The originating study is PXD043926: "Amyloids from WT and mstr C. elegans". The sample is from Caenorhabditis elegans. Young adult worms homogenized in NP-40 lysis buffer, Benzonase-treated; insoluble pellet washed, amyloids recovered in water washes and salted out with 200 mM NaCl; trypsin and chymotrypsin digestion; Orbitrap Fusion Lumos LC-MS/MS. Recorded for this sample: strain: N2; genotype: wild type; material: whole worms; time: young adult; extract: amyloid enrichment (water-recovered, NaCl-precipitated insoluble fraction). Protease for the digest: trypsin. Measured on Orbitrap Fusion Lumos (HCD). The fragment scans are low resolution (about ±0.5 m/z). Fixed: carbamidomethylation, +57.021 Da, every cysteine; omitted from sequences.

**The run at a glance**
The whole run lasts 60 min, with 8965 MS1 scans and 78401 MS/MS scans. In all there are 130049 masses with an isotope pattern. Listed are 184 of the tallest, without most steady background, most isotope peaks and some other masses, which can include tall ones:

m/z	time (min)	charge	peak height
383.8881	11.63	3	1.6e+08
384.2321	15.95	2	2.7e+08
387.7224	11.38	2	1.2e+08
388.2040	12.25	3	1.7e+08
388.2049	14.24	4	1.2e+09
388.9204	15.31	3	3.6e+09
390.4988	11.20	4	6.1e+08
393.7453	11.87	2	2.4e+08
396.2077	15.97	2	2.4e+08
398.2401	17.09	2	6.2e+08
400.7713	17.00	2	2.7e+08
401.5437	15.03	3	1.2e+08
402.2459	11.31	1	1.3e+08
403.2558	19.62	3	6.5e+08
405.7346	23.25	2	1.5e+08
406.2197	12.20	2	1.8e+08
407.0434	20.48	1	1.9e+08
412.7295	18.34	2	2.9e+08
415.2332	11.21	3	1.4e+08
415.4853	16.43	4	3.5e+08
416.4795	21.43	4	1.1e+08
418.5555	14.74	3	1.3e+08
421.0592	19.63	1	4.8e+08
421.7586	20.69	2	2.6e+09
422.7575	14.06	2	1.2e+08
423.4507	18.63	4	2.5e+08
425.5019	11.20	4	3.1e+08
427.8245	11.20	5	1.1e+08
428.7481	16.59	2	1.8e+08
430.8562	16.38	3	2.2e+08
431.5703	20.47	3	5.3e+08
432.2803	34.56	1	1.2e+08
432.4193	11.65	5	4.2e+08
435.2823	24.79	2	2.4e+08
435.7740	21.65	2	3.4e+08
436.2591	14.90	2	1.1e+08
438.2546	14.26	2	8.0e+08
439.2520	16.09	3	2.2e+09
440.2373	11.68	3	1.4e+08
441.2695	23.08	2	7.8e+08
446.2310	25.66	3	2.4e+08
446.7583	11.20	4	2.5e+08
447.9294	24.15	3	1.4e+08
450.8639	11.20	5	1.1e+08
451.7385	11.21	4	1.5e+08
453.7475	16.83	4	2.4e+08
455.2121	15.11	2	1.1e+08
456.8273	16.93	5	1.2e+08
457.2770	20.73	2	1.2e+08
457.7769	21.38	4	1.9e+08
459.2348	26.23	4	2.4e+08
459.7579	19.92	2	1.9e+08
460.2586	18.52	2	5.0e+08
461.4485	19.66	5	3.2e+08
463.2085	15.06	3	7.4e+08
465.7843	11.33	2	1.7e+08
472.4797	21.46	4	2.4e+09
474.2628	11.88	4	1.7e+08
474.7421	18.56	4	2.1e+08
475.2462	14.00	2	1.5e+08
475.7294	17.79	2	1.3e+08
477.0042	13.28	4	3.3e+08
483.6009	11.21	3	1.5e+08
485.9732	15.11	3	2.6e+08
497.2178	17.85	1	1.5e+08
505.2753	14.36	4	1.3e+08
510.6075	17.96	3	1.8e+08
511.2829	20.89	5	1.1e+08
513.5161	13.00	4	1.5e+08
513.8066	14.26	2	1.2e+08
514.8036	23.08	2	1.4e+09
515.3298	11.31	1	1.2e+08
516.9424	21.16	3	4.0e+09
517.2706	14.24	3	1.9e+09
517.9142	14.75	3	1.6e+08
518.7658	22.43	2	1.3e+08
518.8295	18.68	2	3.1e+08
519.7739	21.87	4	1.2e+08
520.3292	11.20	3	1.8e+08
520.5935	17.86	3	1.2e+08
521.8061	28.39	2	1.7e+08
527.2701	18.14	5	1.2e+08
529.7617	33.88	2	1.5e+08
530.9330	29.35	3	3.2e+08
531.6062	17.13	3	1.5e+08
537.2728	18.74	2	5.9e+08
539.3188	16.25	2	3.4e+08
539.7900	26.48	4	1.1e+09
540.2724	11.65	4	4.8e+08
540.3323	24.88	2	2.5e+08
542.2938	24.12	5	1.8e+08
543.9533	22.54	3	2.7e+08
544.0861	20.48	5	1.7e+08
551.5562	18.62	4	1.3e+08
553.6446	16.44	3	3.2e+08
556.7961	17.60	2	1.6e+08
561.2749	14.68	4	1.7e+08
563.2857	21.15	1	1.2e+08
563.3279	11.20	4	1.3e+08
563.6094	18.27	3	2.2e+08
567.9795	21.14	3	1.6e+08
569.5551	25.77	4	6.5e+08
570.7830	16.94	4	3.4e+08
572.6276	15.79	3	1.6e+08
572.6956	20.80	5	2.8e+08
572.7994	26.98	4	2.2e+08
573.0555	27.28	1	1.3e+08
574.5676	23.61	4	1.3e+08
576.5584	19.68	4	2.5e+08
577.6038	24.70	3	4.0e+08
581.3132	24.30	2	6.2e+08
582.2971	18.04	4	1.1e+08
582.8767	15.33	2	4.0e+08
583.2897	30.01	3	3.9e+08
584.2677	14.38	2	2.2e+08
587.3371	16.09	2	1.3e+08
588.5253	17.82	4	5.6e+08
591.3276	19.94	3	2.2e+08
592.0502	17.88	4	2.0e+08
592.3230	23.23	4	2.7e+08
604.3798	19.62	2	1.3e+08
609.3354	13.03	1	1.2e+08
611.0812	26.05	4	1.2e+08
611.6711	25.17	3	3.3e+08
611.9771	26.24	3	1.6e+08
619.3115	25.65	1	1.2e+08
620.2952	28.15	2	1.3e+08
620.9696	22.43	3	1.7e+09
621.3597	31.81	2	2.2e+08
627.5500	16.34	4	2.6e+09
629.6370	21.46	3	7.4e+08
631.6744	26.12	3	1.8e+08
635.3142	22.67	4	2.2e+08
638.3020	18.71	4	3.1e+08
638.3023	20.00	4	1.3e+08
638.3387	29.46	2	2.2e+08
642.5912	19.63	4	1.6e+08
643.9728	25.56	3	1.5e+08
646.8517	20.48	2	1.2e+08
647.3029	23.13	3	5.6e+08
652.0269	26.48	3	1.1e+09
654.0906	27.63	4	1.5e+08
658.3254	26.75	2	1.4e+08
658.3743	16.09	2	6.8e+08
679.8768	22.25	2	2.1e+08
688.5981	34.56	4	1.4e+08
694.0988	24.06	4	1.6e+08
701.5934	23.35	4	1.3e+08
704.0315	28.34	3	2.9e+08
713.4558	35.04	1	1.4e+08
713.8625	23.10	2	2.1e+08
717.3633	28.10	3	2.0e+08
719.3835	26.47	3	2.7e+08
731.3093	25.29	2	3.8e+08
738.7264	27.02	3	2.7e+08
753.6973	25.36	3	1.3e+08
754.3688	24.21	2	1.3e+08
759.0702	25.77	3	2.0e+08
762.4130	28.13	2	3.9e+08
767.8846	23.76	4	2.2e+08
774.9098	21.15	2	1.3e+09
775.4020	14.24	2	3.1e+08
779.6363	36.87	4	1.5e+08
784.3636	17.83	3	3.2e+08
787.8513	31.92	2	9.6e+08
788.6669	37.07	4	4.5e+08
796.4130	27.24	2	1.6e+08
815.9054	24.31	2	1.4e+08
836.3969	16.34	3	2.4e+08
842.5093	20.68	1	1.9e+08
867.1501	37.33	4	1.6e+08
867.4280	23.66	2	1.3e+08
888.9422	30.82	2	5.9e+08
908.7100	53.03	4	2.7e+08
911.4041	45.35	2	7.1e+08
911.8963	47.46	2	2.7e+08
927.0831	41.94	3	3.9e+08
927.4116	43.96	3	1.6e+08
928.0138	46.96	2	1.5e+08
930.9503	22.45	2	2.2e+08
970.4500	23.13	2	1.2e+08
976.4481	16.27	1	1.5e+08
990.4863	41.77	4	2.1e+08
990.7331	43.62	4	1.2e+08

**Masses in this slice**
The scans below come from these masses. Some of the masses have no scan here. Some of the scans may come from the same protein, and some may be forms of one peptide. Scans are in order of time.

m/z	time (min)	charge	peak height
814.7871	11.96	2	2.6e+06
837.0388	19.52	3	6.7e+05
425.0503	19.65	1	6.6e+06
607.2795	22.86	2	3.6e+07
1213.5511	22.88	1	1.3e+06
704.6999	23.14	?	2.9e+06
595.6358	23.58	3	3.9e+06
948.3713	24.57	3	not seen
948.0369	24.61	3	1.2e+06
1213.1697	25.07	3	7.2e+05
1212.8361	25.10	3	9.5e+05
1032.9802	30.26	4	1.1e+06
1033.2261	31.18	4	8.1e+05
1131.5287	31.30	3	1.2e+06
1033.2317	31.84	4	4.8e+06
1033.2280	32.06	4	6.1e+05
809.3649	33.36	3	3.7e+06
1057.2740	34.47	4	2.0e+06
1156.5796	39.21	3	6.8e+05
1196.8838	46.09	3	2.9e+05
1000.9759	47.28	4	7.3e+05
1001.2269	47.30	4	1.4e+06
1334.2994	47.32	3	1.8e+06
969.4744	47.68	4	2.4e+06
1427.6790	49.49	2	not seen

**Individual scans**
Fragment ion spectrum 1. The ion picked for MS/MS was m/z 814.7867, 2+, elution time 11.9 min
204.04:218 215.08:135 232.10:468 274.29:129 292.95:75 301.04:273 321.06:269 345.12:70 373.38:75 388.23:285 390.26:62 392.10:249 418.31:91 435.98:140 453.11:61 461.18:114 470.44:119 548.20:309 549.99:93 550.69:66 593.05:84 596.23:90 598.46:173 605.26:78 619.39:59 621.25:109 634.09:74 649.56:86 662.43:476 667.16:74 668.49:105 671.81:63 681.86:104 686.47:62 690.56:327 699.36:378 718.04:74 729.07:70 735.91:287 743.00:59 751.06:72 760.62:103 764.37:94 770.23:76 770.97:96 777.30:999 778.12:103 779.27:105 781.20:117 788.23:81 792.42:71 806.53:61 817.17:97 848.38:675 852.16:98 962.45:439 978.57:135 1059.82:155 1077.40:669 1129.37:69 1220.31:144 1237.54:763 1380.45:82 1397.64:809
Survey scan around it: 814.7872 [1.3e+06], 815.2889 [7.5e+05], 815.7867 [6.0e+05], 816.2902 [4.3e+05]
Matched peaks:
ion	m/z
a2+	204.04
b2+	232.10
y2+	274.29
y3+	388.23
b3+	392.10
y4+	548.20
y10++	619.39
y5+	662.43
b5+	667.16
y11++	699.36
y12-H2O++	770.23
y6+	777.30
y6+ iso1	778.12
y12++	779.27
b6+	781.20
y7+	848.38
b7+	852.16
y8+	962.45
y9+	1077.40
y10+	1237.54
y11-NH3+	1380.45
y11+	1397.64
Best hit: ACCCDNADNCNVR
P(correct): 0.99

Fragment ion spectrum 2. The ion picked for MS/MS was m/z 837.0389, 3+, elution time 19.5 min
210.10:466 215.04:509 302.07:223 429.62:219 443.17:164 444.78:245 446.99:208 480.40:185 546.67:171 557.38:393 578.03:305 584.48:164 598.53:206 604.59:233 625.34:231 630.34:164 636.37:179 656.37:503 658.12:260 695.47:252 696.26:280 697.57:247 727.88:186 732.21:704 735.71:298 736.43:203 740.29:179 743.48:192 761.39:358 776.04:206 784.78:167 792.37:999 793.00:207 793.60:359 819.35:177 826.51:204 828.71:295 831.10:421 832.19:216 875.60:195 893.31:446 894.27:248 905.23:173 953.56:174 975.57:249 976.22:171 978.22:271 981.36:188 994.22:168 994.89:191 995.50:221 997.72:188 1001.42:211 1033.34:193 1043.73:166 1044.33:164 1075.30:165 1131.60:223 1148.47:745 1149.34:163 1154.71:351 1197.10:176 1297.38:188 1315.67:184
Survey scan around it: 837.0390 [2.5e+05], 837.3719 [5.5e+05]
Matched peaks:
ion	m/z
b2+	215.04
b3+	302.07
y10++	578.03
b11++	598.53
y11++	658.12
b7-H2O+	743.48
b7+	761.39
y7+	792.37
prec-H2O+++	831.10
y8+	893.31
y8+ iso1	894.27
b9+	975.57
b18++	995.50
y20++	1148.47
y10+	1154.71
Best hit: TISTDKDITGYCCTTGTNCNVK
P(correct): 0.99

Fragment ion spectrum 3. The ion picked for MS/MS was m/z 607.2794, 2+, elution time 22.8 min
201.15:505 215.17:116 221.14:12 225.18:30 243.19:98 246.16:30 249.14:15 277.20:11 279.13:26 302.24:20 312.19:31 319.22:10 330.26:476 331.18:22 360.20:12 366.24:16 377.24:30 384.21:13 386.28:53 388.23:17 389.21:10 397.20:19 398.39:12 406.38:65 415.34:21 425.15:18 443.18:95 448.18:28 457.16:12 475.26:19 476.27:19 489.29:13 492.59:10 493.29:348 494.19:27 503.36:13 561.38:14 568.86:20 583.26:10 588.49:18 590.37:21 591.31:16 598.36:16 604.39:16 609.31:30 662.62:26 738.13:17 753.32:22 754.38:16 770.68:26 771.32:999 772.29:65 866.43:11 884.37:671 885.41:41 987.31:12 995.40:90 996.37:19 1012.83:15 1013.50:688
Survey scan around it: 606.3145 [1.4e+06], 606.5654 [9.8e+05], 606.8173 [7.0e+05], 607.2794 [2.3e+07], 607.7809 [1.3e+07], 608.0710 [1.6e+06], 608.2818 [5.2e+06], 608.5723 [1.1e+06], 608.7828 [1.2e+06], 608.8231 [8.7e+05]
Matched peaks:
ion	m/z
b2+	201.15
y2+	246.16
a3+	302.24
b3-H2O+	312.19
b3+	330.26
y6-H2O++	377.24
y6++	386.28
y3+	406.38
a4+	415.34
b4+	443.18
y4+	493.29
y4+ iso1	494.19
y5-H2O+	590.37
y6-H2O+	753.32
y6+	771.32
y6+ iso1	772.29
y7+	884.37
y7+ iso1	885.41
y8-H2O+	995.40
y8-H2O+ iso1	996.37
y8+	1013.50
Best hit: SLELYDSCAR
P(correct): 0.99

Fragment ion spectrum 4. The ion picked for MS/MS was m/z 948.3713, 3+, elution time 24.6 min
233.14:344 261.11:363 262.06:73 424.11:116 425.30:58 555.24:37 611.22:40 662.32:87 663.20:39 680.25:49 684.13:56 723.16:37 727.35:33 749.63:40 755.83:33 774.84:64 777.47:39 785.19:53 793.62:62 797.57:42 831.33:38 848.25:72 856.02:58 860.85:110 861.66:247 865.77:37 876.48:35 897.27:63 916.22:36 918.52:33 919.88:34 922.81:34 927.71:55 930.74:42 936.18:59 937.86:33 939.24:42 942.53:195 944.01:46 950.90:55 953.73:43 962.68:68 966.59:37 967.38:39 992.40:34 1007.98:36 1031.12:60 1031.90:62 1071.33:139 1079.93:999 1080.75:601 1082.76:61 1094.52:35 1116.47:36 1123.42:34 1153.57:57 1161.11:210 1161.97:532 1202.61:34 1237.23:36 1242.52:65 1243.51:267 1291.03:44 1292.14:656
Matched peaks:
ion	m/z
a2+	233.14
b2+	261.11
y5+	662.32
y5+ iso1	663.20
y6+	777.47
y7-NH3+	831.33
y7+	848.25
y15++	966.59
y16++	1031.12
y17-NH3++	1071.33
y18++	1161.11
y19++	1242.52
y20++	1291.03
Best hit: MEPYYPEFRACCCDNADNCNVR isolated at M+2
P(correct): 0.99

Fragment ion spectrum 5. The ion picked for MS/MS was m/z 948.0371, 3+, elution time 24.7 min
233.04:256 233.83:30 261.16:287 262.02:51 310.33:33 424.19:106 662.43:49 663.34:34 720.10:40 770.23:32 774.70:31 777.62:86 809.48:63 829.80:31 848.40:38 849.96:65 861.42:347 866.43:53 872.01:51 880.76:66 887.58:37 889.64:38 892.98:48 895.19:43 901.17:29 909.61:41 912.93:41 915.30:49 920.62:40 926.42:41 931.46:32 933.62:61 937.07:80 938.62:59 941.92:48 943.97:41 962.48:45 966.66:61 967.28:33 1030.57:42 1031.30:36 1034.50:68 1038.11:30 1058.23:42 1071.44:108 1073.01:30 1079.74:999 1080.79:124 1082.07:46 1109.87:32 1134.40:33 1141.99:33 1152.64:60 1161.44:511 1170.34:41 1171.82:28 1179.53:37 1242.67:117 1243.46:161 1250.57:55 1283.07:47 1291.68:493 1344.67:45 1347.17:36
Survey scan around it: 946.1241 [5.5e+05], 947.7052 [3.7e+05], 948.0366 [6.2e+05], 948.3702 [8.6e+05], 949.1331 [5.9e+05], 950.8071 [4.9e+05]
Matched peaks:
ion	m/z
a2+	233.04
b2+	261.16
y5+	662.43
y6+	777.62
y7+	848.40
y20+++	861.42
y14++	892.98
y8+	962.48
y15++	966.66
y17++	1079.74
y18++	1161.44
y19++	1242.67
Best hit: MEPYYPEFRACCCDNADNCNVR isolated at M+1
P(correct): 0.95

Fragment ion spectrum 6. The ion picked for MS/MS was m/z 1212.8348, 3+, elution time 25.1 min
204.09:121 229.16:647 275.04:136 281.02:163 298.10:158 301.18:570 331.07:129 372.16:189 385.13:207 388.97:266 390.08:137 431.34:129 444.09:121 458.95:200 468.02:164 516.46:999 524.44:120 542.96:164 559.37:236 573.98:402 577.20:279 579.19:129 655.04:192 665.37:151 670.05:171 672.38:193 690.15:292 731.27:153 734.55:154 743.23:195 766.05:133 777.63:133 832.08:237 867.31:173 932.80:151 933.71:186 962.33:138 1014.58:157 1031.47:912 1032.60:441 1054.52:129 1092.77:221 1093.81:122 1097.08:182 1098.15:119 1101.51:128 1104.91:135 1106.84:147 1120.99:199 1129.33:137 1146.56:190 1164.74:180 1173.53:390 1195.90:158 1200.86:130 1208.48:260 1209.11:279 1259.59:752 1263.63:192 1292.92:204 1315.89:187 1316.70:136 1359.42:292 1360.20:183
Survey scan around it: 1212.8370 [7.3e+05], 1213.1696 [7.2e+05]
Matched peaks:
ion	m/z
y2+	204.09
b2+	229.16
y3+	301.18
b3+	388.97
y9++	516.46
y10++	573.98
b5+	577.20
b6+	690.15
y14++	832.08
y16++	932.80
y9+	1031.47
y9+ iso1	1032.60
y18++	1092.77
y10+	1146.56
y20++	1208.48
y11+	1259.59
y22++	1315.89
y23++	1359.42
Best hit: NNCSTIDNSLTACCCDSNECIDPTYNRVPGK isolated at M+1
P(correct): 0.60
Could also be: NNCSTIDNSLTACCCDSN[Deamidated]ECIDPTYNRVPGK [0.15]; anything else [0.25]
The extra dalton could be deamidation or an isotope peak.

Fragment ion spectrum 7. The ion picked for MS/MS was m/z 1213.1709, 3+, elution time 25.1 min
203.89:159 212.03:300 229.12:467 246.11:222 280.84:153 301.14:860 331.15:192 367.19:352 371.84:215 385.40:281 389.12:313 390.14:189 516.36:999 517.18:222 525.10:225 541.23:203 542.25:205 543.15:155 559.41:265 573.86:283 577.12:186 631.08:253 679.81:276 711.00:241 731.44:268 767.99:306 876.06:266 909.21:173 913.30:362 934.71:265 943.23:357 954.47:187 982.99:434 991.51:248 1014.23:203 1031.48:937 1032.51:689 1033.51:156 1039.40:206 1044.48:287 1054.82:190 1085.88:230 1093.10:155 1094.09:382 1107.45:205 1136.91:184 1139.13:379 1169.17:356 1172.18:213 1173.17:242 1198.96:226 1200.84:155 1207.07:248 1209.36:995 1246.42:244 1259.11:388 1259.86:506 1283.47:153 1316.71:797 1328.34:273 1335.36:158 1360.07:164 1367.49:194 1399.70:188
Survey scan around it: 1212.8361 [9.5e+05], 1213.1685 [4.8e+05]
Matched peaks:
ion	m/z
b2-NH3+	212.03
b2+	229.12
y3+	301.14
b3+	389.12
y9++	516.36
y10++	573.86
b5+	577.12
y25+++	982.99
y9+	1031.48
y9+ iso1	1032.51
b18++	1044.48
y18++	1093.10
y19++	1173.17
y21++	1259.11
y11+	1259.86
Best hit: NNCSTIDNSLTACCCDSNECIDPTYNRVPGK isolated at M+2
P(correct): 0.90

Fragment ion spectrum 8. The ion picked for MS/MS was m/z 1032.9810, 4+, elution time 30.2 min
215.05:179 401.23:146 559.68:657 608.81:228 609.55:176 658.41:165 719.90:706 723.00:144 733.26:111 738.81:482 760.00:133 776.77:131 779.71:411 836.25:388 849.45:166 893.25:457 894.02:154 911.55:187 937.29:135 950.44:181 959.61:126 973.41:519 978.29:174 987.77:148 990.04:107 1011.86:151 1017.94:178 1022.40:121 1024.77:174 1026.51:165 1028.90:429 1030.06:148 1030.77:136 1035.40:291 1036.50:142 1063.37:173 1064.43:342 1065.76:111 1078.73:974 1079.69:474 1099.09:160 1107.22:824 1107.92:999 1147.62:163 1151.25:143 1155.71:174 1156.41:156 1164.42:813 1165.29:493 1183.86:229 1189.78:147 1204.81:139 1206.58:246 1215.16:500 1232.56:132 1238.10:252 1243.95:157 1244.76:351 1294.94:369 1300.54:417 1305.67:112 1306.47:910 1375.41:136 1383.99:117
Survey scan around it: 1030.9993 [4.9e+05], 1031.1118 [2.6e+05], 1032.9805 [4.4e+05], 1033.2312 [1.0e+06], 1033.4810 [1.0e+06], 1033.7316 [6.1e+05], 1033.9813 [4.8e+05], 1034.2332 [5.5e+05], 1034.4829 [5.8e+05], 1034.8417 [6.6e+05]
Matched peaks:
ion	m/z
b2+	215.05
b3+	401.23
y11++	608.81
y12++	658.41
y20+++	738.81
y21+++	776.77
y14++	779.71
y15++	836.25
y16++	893.25
b7+	950.44
y17++	973.41
b16++	987.77
b8+	1063.37
y19++	1078.73
y20++	1107.22
b9-NH3+	1147.62
y30+++	1151.25
y21++ or b9+	1164.42
y32+++	1243.95
y23++	1294.94
y33+++	1305.67
Best hit: TLWYDRDITGCCCTNGPNCNLNQVVPRPPINNPGR
P(correct): 0.99

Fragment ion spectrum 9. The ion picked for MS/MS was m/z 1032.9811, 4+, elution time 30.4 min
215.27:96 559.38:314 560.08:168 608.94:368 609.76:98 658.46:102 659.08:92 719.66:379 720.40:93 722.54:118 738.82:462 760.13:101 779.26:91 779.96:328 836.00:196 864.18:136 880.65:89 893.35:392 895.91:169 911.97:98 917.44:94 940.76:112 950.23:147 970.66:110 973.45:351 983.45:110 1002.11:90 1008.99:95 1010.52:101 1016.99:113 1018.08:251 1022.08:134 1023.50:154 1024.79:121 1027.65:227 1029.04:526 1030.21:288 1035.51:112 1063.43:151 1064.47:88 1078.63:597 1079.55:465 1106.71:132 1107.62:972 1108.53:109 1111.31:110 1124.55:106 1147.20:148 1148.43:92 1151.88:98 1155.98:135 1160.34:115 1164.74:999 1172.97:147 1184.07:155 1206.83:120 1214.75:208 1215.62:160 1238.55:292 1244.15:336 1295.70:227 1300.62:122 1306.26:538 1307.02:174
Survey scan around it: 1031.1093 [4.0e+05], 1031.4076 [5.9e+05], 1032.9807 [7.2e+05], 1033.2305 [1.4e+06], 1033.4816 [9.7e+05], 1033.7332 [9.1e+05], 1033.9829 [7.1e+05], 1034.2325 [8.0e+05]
Same precursor as scan 8 and at about the same time. The peaks in common include scan 8's b2+, b8+, y11++, y12++, y15++, y17++, y19++ and y20+++.
Matched peaks:
ion	m/z
b2+	215.27
y10++	559.38
y11++	608.94
y12++	658.46
y19+++	719.66
y13++	722.54
y20+++	738.82
y15++	836.00
y17++	973.45
b8+	1063.43
b8+ iso1	1064.47
y19++	1078.63
b19++	1172.97
y22++	1214.75
Best hit: TLWYDRDITGCCCTNGPNCNLNQVVPRPPINNPGR
P(correct): 0.99

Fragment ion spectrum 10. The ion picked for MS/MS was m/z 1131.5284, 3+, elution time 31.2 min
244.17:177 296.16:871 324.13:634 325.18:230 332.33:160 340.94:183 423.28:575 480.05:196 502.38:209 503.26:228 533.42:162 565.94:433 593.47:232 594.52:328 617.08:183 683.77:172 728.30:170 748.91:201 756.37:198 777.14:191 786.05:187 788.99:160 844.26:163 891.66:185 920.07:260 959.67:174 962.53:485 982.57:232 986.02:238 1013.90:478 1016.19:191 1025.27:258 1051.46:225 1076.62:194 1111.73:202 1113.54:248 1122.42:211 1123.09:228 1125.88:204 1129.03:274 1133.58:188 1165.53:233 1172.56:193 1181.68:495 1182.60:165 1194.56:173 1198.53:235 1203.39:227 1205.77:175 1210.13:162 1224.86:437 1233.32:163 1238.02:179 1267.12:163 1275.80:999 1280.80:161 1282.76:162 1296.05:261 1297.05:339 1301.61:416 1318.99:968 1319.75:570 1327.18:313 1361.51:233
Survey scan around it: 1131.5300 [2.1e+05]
Matched peaks:
ion	m/z
a2+	296.16
b2+	324.13
b3+	423.28
b4+	480.05
b10++	565.94
b5+	593.47
b6+	756.37
y9+	962.53
y23++	1224.86
y25++	1318.99
Best hit: CYVGLYSTSVPSLQTGAEQLCDGKCASVNAR isolated at M+1
P(correct): 0.70
Could also be: CYVGLYSTSVPSLQ[Deamidated]TGAEQLCDGKCASVNAR [0.10]; CYVGLYSTSVPSLQTGAEQ[Deamidated]LCDGKCASVNAR [0.10]
The extra dalton could be deamidation or an isotope peak.

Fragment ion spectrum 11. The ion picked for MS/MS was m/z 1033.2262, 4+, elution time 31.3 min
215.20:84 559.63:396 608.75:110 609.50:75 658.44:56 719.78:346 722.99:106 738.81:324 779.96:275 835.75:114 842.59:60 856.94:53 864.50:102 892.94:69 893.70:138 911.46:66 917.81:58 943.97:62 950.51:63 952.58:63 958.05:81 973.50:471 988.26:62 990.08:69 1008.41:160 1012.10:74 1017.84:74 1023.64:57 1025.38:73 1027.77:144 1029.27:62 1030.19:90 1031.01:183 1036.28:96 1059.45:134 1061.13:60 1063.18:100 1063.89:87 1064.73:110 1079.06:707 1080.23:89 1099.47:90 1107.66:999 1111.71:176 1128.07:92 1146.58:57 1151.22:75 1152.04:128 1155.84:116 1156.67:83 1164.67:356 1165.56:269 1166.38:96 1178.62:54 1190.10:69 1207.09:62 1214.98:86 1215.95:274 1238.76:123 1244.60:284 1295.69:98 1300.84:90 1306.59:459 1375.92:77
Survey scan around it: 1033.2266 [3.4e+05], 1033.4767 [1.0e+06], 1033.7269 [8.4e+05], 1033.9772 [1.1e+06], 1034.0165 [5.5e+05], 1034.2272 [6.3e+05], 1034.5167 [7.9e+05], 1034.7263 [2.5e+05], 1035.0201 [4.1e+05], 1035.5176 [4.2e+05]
Matched peaks:
ion	m/z
b2+	215.20
y10++	559.63
y12++	658.44
y19+++	719.78
y13++	722.99
y20+++	738.81
y14++	779.96
y8+	864.50
y16++	893.70
b7+	950.51
y17++	973.50
y18++	1031.01
b17++	1036.28
y28+++	1061.13
y19++	1079.06
y29+++ or y10-H2O+	1099.47
y20++	1107.66
b9-H2O+	1146.58
y30+++	1151.22
y21++ or b9+	1164.67
y22++	1214.98
Best hit: TLWYDRDITGCCCTNGPNCNLNQ[Deamidated]VVPRPPINNPGR
P(correct): 0.40
Could also be: TLWYDRDITGCCCTNGPNCNLN[Deamidated]QVVPRPPINNPGR [0.35]; TLWYDRDITGCCCTNGPNCNLNQVVPRPPINN[Deamidated]PGR [0.10]; TLWYDRDITGCCCTNGPNCNLNQVVPRPPIN[Deamidated]NPGR [0.10]
The fragments leave the site open.

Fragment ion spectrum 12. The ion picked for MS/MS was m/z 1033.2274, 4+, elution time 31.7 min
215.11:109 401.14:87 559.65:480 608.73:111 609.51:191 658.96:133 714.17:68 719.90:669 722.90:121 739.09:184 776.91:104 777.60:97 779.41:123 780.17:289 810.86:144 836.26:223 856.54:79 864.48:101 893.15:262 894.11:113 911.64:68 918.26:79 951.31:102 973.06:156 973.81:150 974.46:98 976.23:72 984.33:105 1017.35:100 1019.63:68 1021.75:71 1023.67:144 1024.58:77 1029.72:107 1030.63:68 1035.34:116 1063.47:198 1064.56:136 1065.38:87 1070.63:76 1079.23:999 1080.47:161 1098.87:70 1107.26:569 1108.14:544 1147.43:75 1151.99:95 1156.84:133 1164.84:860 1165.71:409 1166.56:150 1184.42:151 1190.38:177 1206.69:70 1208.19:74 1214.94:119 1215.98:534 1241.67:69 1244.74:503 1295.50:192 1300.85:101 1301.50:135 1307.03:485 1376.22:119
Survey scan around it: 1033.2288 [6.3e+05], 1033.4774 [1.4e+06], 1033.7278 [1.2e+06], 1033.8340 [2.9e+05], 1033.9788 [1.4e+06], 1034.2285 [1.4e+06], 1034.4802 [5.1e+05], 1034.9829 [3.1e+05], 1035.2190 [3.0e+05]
Matched peaks:
ion	m/z
b2+	215.11
b3+	401.14
y11++	609.51
y12++	658.96
y19+++	719.90
y13++	722.90
y20+++	739.09
y21+++	776.91
y14++	780.17
y17++	973.81
b8+	1063.47
b8+ iso1	1064.56
y19++	1079.23
y20++	1107.26
b9-NH3+	1147.43
y21++	1164.84
y22++	1214.94
y23++	1295.50
Best hit: TLWYDRDITGCCCTNGPNCNLNQVVPRPPINN[Deamidated]PGR
P(correct): 0.30
Could also be: TLWYDRDITGCCCTNGPNCNLNQVVPRPPIN[Deamidated]NPGR [0.30]; TLWYDRDITGCCCTN[Deamidated]GPNCNLNQVVPRPPINNPGR [0.10]; TLWYDRDITGCCCTNGPN[Deamidated]CNLNQVVPRPPINNPGR [0.10]; anything else [0.20]
The fragments leave the site open.

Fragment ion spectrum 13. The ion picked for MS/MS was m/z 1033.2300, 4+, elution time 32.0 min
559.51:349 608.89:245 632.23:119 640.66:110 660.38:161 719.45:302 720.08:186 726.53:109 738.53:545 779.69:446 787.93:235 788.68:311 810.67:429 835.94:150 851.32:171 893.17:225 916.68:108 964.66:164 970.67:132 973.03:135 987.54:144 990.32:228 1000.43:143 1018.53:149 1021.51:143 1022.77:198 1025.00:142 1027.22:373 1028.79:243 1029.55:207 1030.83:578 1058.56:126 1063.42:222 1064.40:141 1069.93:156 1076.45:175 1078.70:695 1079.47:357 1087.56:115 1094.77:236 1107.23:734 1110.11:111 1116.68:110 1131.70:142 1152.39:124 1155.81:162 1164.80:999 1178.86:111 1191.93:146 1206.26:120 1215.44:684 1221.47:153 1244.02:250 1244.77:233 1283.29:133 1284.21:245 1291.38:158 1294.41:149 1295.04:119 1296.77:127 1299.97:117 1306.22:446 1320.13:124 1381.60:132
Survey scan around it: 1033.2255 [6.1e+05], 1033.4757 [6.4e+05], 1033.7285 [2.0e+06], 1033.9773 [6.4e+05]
Matched peaks:
ion	m/z
y10++	559.51
y11++	608.89
y19+++	719.45
y20+++	738.53
y14++	779.69
b13++	851.32
y17++	973.03
b16++	987.54
prec-H2O++++	1028.79
b8+	1063.42
b8+ iso1	1064.40
y19++	1078.70
y20++	1107.23
b11+	1381.60
Best hit: TLWYDRDITGCCCTNGPNCNLNQVVPRPPINNPGR isolated at M+1
P(correct): 0.45
Could also be: TLWYDRDITGCCCTN[Deamidated]GPNCNLNQVVPRPPINNPGR [0.40]; anything else [0.15]

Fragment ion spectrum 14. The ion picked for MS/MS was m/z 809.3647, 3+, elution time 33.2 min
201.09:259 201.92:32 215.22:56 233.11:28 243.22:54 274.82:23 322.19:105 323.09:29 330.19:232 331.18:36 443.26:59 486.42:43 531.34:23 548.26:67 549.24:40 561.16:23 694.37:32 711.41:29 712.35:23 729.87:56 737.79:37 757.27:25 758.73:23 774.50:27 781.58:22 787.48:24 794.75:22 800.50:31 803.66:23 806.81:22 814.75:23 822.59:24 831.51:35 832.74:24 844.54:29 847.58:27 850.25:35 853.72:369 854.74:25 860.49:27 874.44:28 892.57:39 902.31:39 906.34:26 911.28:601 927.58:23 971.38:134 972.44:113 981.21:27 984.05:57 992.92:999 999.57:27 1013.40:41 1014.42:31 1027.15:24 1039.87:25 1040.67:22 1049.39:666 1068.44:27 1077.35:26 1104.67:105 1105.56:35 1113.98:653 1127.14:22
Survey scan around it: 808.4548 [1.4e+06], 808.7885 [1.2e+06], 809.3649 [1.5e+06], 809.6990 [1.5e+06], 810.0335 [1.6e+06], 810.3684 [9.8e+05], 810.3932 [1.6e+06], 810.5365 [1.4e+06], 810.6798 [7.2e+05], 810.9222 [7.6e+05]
Against scan 3, the neutral mass is about 1212.53 Da heavier. The peaks in common include scan 3's b2+, b3+ and b4+. Shifted by that mass, divided by the ion's charge: that scan's y6++ to 992.92 (y15++ here).
Matched peaks:
ion	m/z
b2+	201.09
y2+	322.19
b3+	330.19
b4+	443.26
y4+	548.26
y5+	711.41
y11++	729.87
y13++	853.72
y6+	874.44
y14++	911.28
y7+	971.38
y15++	992.92
y16++	1049.39
y17-H2O++	1104.67
y17++	1113.98
Best hit: SLELYDSCARMEPYYPEFR
P(correct): 0.99

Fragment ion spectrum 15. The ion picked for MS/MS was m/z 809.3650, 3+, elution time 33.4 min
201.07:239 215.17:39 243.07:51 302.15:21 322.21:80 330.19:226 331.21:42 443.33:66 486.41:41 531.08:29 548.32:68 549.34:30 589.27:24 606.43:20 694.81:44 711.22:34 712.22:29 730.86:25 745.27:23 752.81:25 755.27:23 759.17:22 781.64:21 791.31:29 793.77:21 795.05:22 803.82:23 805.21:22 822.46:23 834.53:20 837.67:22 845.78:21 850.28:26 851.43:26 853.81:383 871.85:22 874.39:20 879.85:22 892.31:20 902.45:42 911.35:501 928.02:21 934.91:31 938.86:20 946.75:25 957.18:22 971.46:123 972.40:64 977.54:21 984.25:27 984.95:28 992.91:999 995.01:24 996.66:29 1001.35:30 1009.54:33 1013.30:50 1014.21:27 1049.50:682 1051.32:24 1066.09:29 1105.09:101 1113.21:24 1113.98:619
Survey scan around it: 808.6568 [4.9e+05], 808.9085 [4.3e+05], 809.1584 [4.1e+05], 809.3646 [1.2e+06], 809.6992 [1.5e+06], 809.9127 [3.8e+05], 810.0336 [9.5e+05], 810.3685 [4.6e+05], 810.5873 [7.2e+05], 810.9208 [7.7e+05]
The same precursor as scan 14 and at about the same time. Recurring here: scan 14's y2+, y4+, y6+, y7+, y13++, y14++, y15++ and y17++.
Matched peaks:
ion	m/z
b2+	201.07
a3+	302.15
y2+	322.21
b3+	330.19
b4+	443.33
y4+	548.32
y4+ iso1	549.34
b5+	606.43
y13++	853.81
y6+	874.39
y14++	911.35
y7+	971.46
y7+ iso1	972.40
y15++	992.91
y17++	1113.98
Best hit: SLELYDSCARMEPYYPEFR
P(correct): 0.99

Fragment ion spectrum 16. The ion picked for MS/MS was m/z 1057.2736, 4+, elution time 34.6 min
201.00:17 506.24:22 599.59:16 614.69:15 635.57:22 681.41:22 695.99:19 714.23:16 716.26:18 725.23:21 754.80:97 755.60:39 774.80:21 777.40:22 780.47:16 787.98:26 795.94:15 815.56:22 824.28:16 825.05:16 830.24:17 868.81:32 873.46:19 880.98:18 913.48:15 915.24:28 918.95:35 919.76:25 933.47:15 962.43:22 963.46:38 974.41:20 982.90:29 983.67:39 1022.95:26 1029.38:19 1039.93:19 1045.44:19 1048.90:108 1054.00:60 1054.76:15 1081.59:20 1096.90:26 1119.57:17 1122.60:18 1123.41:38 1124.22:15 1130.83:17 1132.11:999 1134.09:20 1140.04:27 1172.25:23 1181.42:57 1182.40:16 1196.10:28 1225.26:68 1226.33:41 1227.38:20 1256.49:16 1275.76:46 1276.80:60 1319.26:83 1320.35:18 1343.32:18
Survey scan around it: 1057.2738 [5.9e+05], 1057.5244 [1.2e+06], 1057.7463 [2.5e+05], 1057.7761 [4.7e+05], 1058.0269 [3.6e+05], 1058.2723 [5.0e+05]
Matched peaks:
ion	m/z
b21+++ or y21+++	754.80
y7+	777.40
y17++	918.95
y9+	962.43
y18++	983.67
y21++	1132.11
y22++	1181.42
y23++	1225.26
y24++	1275.76
y35+++	1276.80
y25++	1319.26
Best hit: TVPTPPLKCYVGLYSTSVPSLQ[Deamidated]TGAEQLCDGKCASVNAR
P(correct): 0.30
Could also be: TVPTPPLKCYVGLYSTSVPSLQTGAEQ[Deamidated]LCDGKCASVNAR [0.25]; TVPTPPLKCYVGLYSTSVPSLQTGAEQLCDGKCASVNAR isolated at M+1 [0.15]; TVPTPPLKCYVGLYSTSVPSLQTGAEQLCDGKCASVN[Deamidated]AR [0.10]; anything else [0.20]

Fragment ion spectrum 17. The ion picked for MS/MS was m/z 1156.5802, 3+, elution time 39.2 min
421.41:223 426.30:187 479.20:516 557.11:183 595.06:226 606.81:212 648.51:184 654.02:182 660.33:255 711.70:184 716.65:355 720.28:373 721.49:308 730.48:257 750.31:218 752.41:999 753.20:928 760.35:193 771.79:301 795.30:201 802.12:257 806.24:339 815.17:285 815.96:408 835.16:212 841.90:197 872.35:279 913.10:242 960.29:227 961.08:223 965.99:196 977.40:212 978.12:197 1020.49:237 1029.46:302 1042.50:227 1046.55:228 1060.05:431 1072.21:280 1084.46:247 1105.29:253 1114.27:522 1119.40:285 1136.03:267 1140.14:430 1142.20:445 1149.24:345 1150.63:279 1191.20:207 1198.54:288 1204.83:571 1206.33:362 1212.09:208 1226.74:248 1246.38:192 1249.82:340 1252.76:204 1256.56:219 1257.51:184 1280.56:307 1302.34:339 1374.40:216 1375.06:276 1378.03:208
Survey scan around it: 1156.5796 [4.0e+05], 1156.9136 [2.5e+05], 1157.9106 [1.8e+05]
Matched peaks:
ion	m/z
y4+	479.20
y12++	660.33
y6+	720.28
y14++	752.41
b14++	795.30
y15++	802.12
y9-NH3+	960.29
y9+	977.40
y11+	1206.33
b11+	1256.56
b11+ iso1	1257.51
b26++	1374.40
Best hit: TVPTPPLKCYVGLYSTSVPSLQTGAEQLCDGK isolated at M+1
P(correct): 0.85
Could also be: anything else [0.15]

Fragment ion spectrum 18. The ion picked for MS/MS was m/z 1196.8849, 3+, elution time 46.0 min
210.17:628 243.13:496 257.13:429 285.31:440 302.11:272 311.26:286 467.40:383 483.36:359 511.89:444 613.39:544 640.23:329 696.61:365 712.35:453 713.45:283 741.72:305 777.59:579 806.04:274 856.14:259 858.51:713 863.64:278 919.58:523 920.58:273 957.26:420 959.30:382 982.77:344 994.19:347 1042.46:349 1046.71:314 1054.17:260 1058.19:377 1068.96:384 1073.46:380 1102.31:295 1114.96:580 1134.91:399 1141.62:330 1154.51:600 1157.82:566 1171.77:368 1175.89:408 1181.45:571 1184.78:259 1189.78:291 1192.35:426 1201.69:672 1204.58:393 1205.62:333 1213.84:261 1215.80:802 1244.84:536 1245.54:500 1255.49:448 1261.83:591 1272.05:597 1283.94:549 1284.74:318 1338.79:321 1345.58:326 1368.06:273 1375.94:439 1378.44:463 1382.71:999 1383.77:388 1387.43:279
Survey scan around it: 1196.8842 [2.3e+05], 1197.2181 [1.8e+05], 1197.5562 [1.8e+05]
Matched peaks:
ion	m/z
a3+	257.13
b3+	285.31
b7+	613.39
y5+	640.23
b8+	712.35
y7+	858.51
y8+	959.30
y31+++	1102.31
y21++	1134.91
y23++	1244.84
Best hit: GNIAGAEVLCDGYCATVSAVVGSDYVTAFHCAPR isolated at M+1
P(correct): 0.90

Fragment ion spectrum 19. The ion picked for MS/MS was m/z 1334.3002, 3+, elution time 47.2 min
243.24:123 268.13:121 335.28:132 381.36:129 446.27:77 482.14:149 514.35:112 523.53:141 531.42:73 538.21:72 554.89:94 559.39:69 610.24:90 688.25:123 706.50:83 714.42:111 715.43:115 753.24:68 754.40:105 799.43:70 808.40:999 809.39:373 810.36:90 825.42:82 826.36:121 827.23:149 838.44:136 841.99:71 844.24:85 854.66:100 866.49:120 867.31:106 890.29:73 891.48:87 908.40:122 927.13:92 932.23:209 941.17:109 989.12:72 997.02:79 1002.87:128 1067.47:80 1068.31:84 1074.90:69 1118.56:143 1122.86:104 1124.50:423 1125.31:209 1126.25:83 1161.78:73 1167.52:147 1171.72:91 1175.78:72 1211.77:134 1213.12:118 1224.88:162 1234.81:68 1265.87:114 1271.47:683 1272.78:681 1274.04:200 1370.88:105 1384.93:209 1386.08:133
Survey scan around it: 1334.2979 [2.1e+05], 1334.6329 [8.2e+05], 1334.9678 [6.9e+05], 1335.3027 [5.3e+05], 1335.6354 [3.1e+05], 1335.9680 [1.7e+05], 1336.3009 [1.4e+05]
Matched peaks:
ion	m/z
y2+	335.28
b5+	446.27
y3+	482.14
a6+	531.42
b6+	559.39
y4+	610.24
b7-H2O+	688.25
b7+	706.50
y6+	808.40
y6+ iso1	809.39
b16++	854.66
b8+	866.49
b19++	997.02
y8+	1067.47
y9+	1124.50
y9+ iso1	1125.31
b22++	1175.78
y21++	1211.77
y10+	1271.47
b24++	1274.04
Best hit: ATGSEIFCPGKCASIQATLNQDPVAIFGCVPTQFCR
P(correct): 0.99

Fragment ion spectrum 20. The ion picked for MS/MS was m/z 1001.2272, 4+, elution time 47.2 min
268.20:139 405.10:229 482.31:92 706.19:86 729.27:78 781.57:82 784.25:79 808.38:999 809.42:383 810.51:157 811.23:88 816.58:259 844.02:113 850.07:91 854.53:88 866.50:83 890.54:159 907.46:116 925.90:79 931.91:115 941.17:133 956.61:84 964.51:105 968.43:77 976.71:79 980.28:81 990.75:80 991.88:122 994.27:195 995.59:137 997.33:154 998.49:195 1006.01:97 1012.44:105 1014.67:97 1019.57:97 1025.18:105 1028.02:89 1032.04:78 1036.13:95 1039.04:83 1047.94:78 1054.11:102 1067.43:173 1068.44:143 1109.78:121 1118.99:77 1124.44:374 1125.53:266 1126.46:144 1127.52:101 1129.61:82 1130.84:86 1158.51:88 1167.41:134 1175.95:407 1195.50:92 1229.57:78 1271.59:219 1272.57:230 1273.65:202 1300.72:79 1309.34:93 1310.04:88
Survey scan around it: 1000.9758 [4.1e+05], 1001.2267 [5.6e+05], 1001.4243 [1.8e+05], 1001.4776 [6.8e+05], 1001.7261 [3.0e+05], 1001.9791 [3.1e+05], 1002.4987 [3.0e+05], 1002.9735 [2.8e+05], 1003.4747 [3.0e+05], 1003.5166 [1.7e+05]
Matched peaks:
ion	m/z
y3+	482.31
y6+	808.38
y6+ iso1	809.42
b16++	854.53
b8+	866.50
y7+	907.46
b20++	1054.11
y8+	1067.43
y8+ iso1	1068.44
y9+	1124.44
y9+ iso1	1125.53
b22++	1175.95
y10+	1271.59
b25++	1309.34
Best hit: ATGSEIFCPGKCASIQATLNQDPVAIFGCVPTQFCR isolated at M+1
P(correct): 0.90

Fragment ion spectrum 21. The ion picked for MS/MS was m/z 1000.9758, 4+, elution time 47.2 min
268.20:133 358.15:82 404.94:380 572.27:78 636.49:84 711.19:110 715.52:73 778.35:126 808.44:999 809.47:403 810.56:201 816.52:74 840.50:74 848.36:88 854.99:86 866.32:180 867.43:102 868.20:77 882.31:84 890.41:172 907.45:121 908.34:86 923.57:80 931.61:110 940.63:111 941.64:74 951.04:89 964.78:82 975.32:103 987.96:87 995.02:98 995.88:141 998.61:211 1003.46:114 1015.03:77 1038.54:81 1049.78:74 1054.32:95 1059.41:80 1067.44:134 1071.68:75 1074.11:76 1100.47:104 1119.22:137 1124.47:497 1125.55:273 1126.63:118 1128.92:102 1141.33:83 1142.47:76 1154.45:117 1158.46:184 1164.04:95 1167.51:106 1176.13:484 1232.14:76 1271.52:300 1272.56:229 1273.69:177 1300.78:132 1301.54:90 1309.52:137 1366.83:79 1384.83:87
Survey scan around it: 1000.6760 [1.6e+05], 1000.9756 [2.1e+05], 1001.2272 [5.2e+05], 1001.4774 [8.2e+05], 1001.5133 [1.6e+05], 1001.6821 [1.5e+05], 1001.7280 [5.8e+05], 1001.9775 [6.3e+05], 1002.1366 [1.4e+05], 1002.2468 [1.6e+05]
The same neutral mass as scan 19, at another charge and at about the same time. The peaks in common include scan 19's b8+, y6+, y8+, y9+ and y10+.
Matched peaks:
ion	m/z
y6++	404.94
y10++	636.49
y5+	711.19
y6+	808.44
y6+ iso1	809.47
b8-H2O+	848.36
b8+	866.32
b8+ iso1	867.43
y7-NH3+ or b17++	890.41
y7+	907.45
y7+ iso1	908.34
b18-H2O++	931.61
b18++	940.63
b19-H2O++	987.96
b20++	1054.32
y8+	1067.44
y9+	1124.47
y9+ iso1	1125.55
y10+	1271.52
y10+ iso1	1272.56
b25++	1309.52
Best hit: ATGSEIFCPGKCASIQATLNQDPVAIFGCVPTQFCR
P(correct): 0.90

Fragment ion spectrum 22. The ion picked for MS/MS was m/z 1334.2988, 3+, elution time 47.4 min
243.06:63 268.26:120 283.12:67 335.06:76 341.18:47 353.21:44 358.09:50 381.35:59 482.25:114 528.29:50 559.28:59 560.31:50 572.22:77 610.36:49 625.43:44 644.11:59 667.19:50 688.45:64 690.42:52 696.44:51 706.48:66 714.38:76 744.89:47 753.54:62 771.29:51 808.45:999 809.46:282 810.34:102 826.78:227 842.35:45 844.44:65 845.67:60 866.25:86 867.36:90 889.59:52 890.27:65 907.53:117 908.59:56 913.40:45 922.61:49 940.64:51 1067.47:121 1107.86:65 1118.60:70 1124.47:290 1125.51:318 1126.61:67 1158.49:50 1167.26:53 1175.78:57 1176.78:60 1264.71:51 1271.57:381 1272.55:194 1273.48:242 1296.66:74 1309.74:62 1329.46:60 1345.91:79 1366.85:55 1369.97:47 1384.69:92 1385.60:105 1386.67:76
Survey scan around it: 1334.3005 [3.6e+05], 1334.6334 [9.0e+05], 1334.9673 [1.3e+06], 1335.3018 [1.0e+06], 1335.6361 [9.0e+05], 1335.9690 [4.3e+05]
The same neutral mass as scan 21, at another charge and at about the same time. The peaks in common include that scan's b8+, b18++, y6+, y7+, y8+, y9+ and y10+.
Matched peaks:
ion	m/z
y2+	335.06
y3+	482.25
b6+	559.28
y4+	610.36
b13++	690.42
b7+	706.48
y6+	808.45
y6+ iso1	809.46
y14++	826.78
b8+	866.25
y7+	907.53
y7+ iso1	908.59
b18++	940.64
y8+	1067.47
y9+	1124.47
b22++	1175.78
y10+	1271.57
y10+ iso1	1272.55
b24++	1273.48
y11+	1384.69
Best hit: ATGSEIFCPGKCASIQATLNQDPVAIFGCVPTQFCR
P(correct): 0.90

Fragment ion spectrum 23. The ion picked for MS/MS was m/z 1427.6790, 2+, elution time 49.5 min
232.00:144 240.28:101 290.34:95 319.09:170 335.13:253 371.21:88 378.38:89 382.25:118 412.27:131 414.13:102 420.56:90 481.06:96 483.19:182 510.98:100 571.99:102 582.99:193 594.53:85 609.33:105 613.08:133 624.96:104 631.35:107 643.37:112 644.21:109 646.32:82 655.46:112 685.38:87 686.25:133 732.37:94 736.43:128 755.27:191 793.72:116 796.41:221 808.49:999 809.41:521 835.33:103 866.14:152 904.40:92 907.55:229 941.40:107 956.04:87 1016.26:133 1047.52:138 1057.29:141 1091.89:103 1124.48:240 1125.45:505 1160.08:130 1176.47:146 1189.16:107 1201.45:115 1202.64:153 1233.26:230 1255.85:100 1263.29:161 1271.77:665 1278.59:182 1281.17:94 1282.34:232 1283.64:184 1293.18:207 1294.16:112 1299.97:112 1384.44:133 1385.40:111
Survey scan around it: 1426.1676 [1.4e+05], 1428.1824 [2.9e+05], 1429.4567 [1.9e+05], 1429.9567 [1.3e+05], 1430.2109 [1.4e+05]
Matched peaks:
ion	m/z
b2+	232.00
b3+	319.09
y2+	335.13
b4-H2O+	414.13
b6+	631.35
b7+	732.37
y6+	808.49
y6+ iso1	809.41
y7+	907.55
b9-H2O+	941.40
y9+	1124.48
b11+	1202.64
y10+	1271.77
y11+	1384.44
y11+ iso1	1385.40
Best hit: CASIQATLNQDPVAIFGCVPTQFCR isolated at M+1
P(correct): 0.99

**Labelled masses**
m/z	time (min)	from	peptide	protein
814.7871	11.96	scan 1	ACCCDNADNCNVR	gfi-1
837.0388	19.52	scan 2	TISTDKDITGYCCTTGTNCNVK	gfi-1
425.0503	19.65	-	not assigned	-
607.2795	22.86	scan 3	SLELYDSCAR	gfi-1
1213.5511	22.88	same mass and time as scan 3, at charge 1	SLELYDSCAR	gfi-1
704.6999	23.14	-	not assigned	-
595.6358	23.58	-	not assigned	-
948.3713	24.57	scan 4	MEPYYPEFRACCCDNADNCNVR isolated at M+2	gfi-1
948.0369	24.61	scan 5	MEPYYPEFRACCCDNADNCNVR isolated at M+1	gfi-1
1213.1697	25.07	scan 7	NNCSTIDNSLTACCCDSNECIDPTYNRVPGK isolated at M+2	gfi-1
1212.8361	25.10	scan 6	NNCSTIDNSLTACCCDSNECIDPTYNRVPGK isolated at M+1 (uncertain)	gfi-1, if the peptide is right
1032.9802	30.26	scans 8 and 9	TLWYDRDITGCCCTNGPNCNLNQVVPRPPINNPGR	gfi-1
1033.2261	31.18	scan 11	TLWYDRDITGCCCTNGPNCNLNQ[Deamidated]VVPRPPINNPGR (site uncertain)	gfi-1
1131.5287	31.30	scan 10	CYVGLYSTSVPSLQTGAEQLCDGKCASVNAR isolated at M+1 (uncertain)	gfi-1
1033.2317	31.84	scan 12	TLWYDRDITGCCCTNGPNCNLNQVVPRPPINN[Deamidated]PGR (site uncertain)	gfi-1
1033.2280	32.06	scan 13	TLWYDRDITGCCCTNGPNCNLNQVVPRPPINNPGR isolated at M+1 (modification uncertain)	gfi-1
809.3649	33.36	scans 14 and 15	SLELYDSCARMEPYYPEFR	gfi-1
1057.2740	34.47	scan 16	TVPTPPLKCYVGLYSTSVPSLQ[Deamidated]TGAEQLCDGKCASVNAR (modification uncertain)	gfi-1
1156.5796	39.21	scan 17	TVPTPPLKCYVGLYSTSVPSLQTGAEQLCDGK isolated at M+1	gfi-1
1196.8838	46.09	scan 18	GNIAGAEVLCDGYCATVSAVVGSDYVTAFHCAPR isolated at M+1	gfi-1
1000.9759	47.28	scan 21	ATGSEIFCPGKCASIQATLNQDPVAIFGCVPTQFCR	gfi-1
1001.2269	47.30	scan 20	ATGSEIFCPGKCASIQATLNQDPVAIFGCVPTQFCR isolated at M+1	gfi-1
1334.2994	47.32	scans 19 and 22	ATGSEIFCPGKCASIQATLNQDPVAIFGCVPTQFCR	gfi-1
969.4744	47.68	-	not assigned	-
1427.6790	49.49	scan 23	CASIQATLNQDPVAIFGCVPTQFCR isolated at M+1	gfi-1

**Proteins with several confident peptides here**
- Scans 1, 2, 3, 4, 5, 7, 8, 9, 10, 11, 12, 13, 14, 15, 16, 17, 18, 19, 20, 21, 22 and 23: 13 peptides of ET module (gfi-1, Q94246). These scans cover residues 679-709, 723-756, 966-1000, 1095-1133, 1152-1183, 1503-1538 and 1929-1950 of its 2153 residues. Scan 6 may belong here too.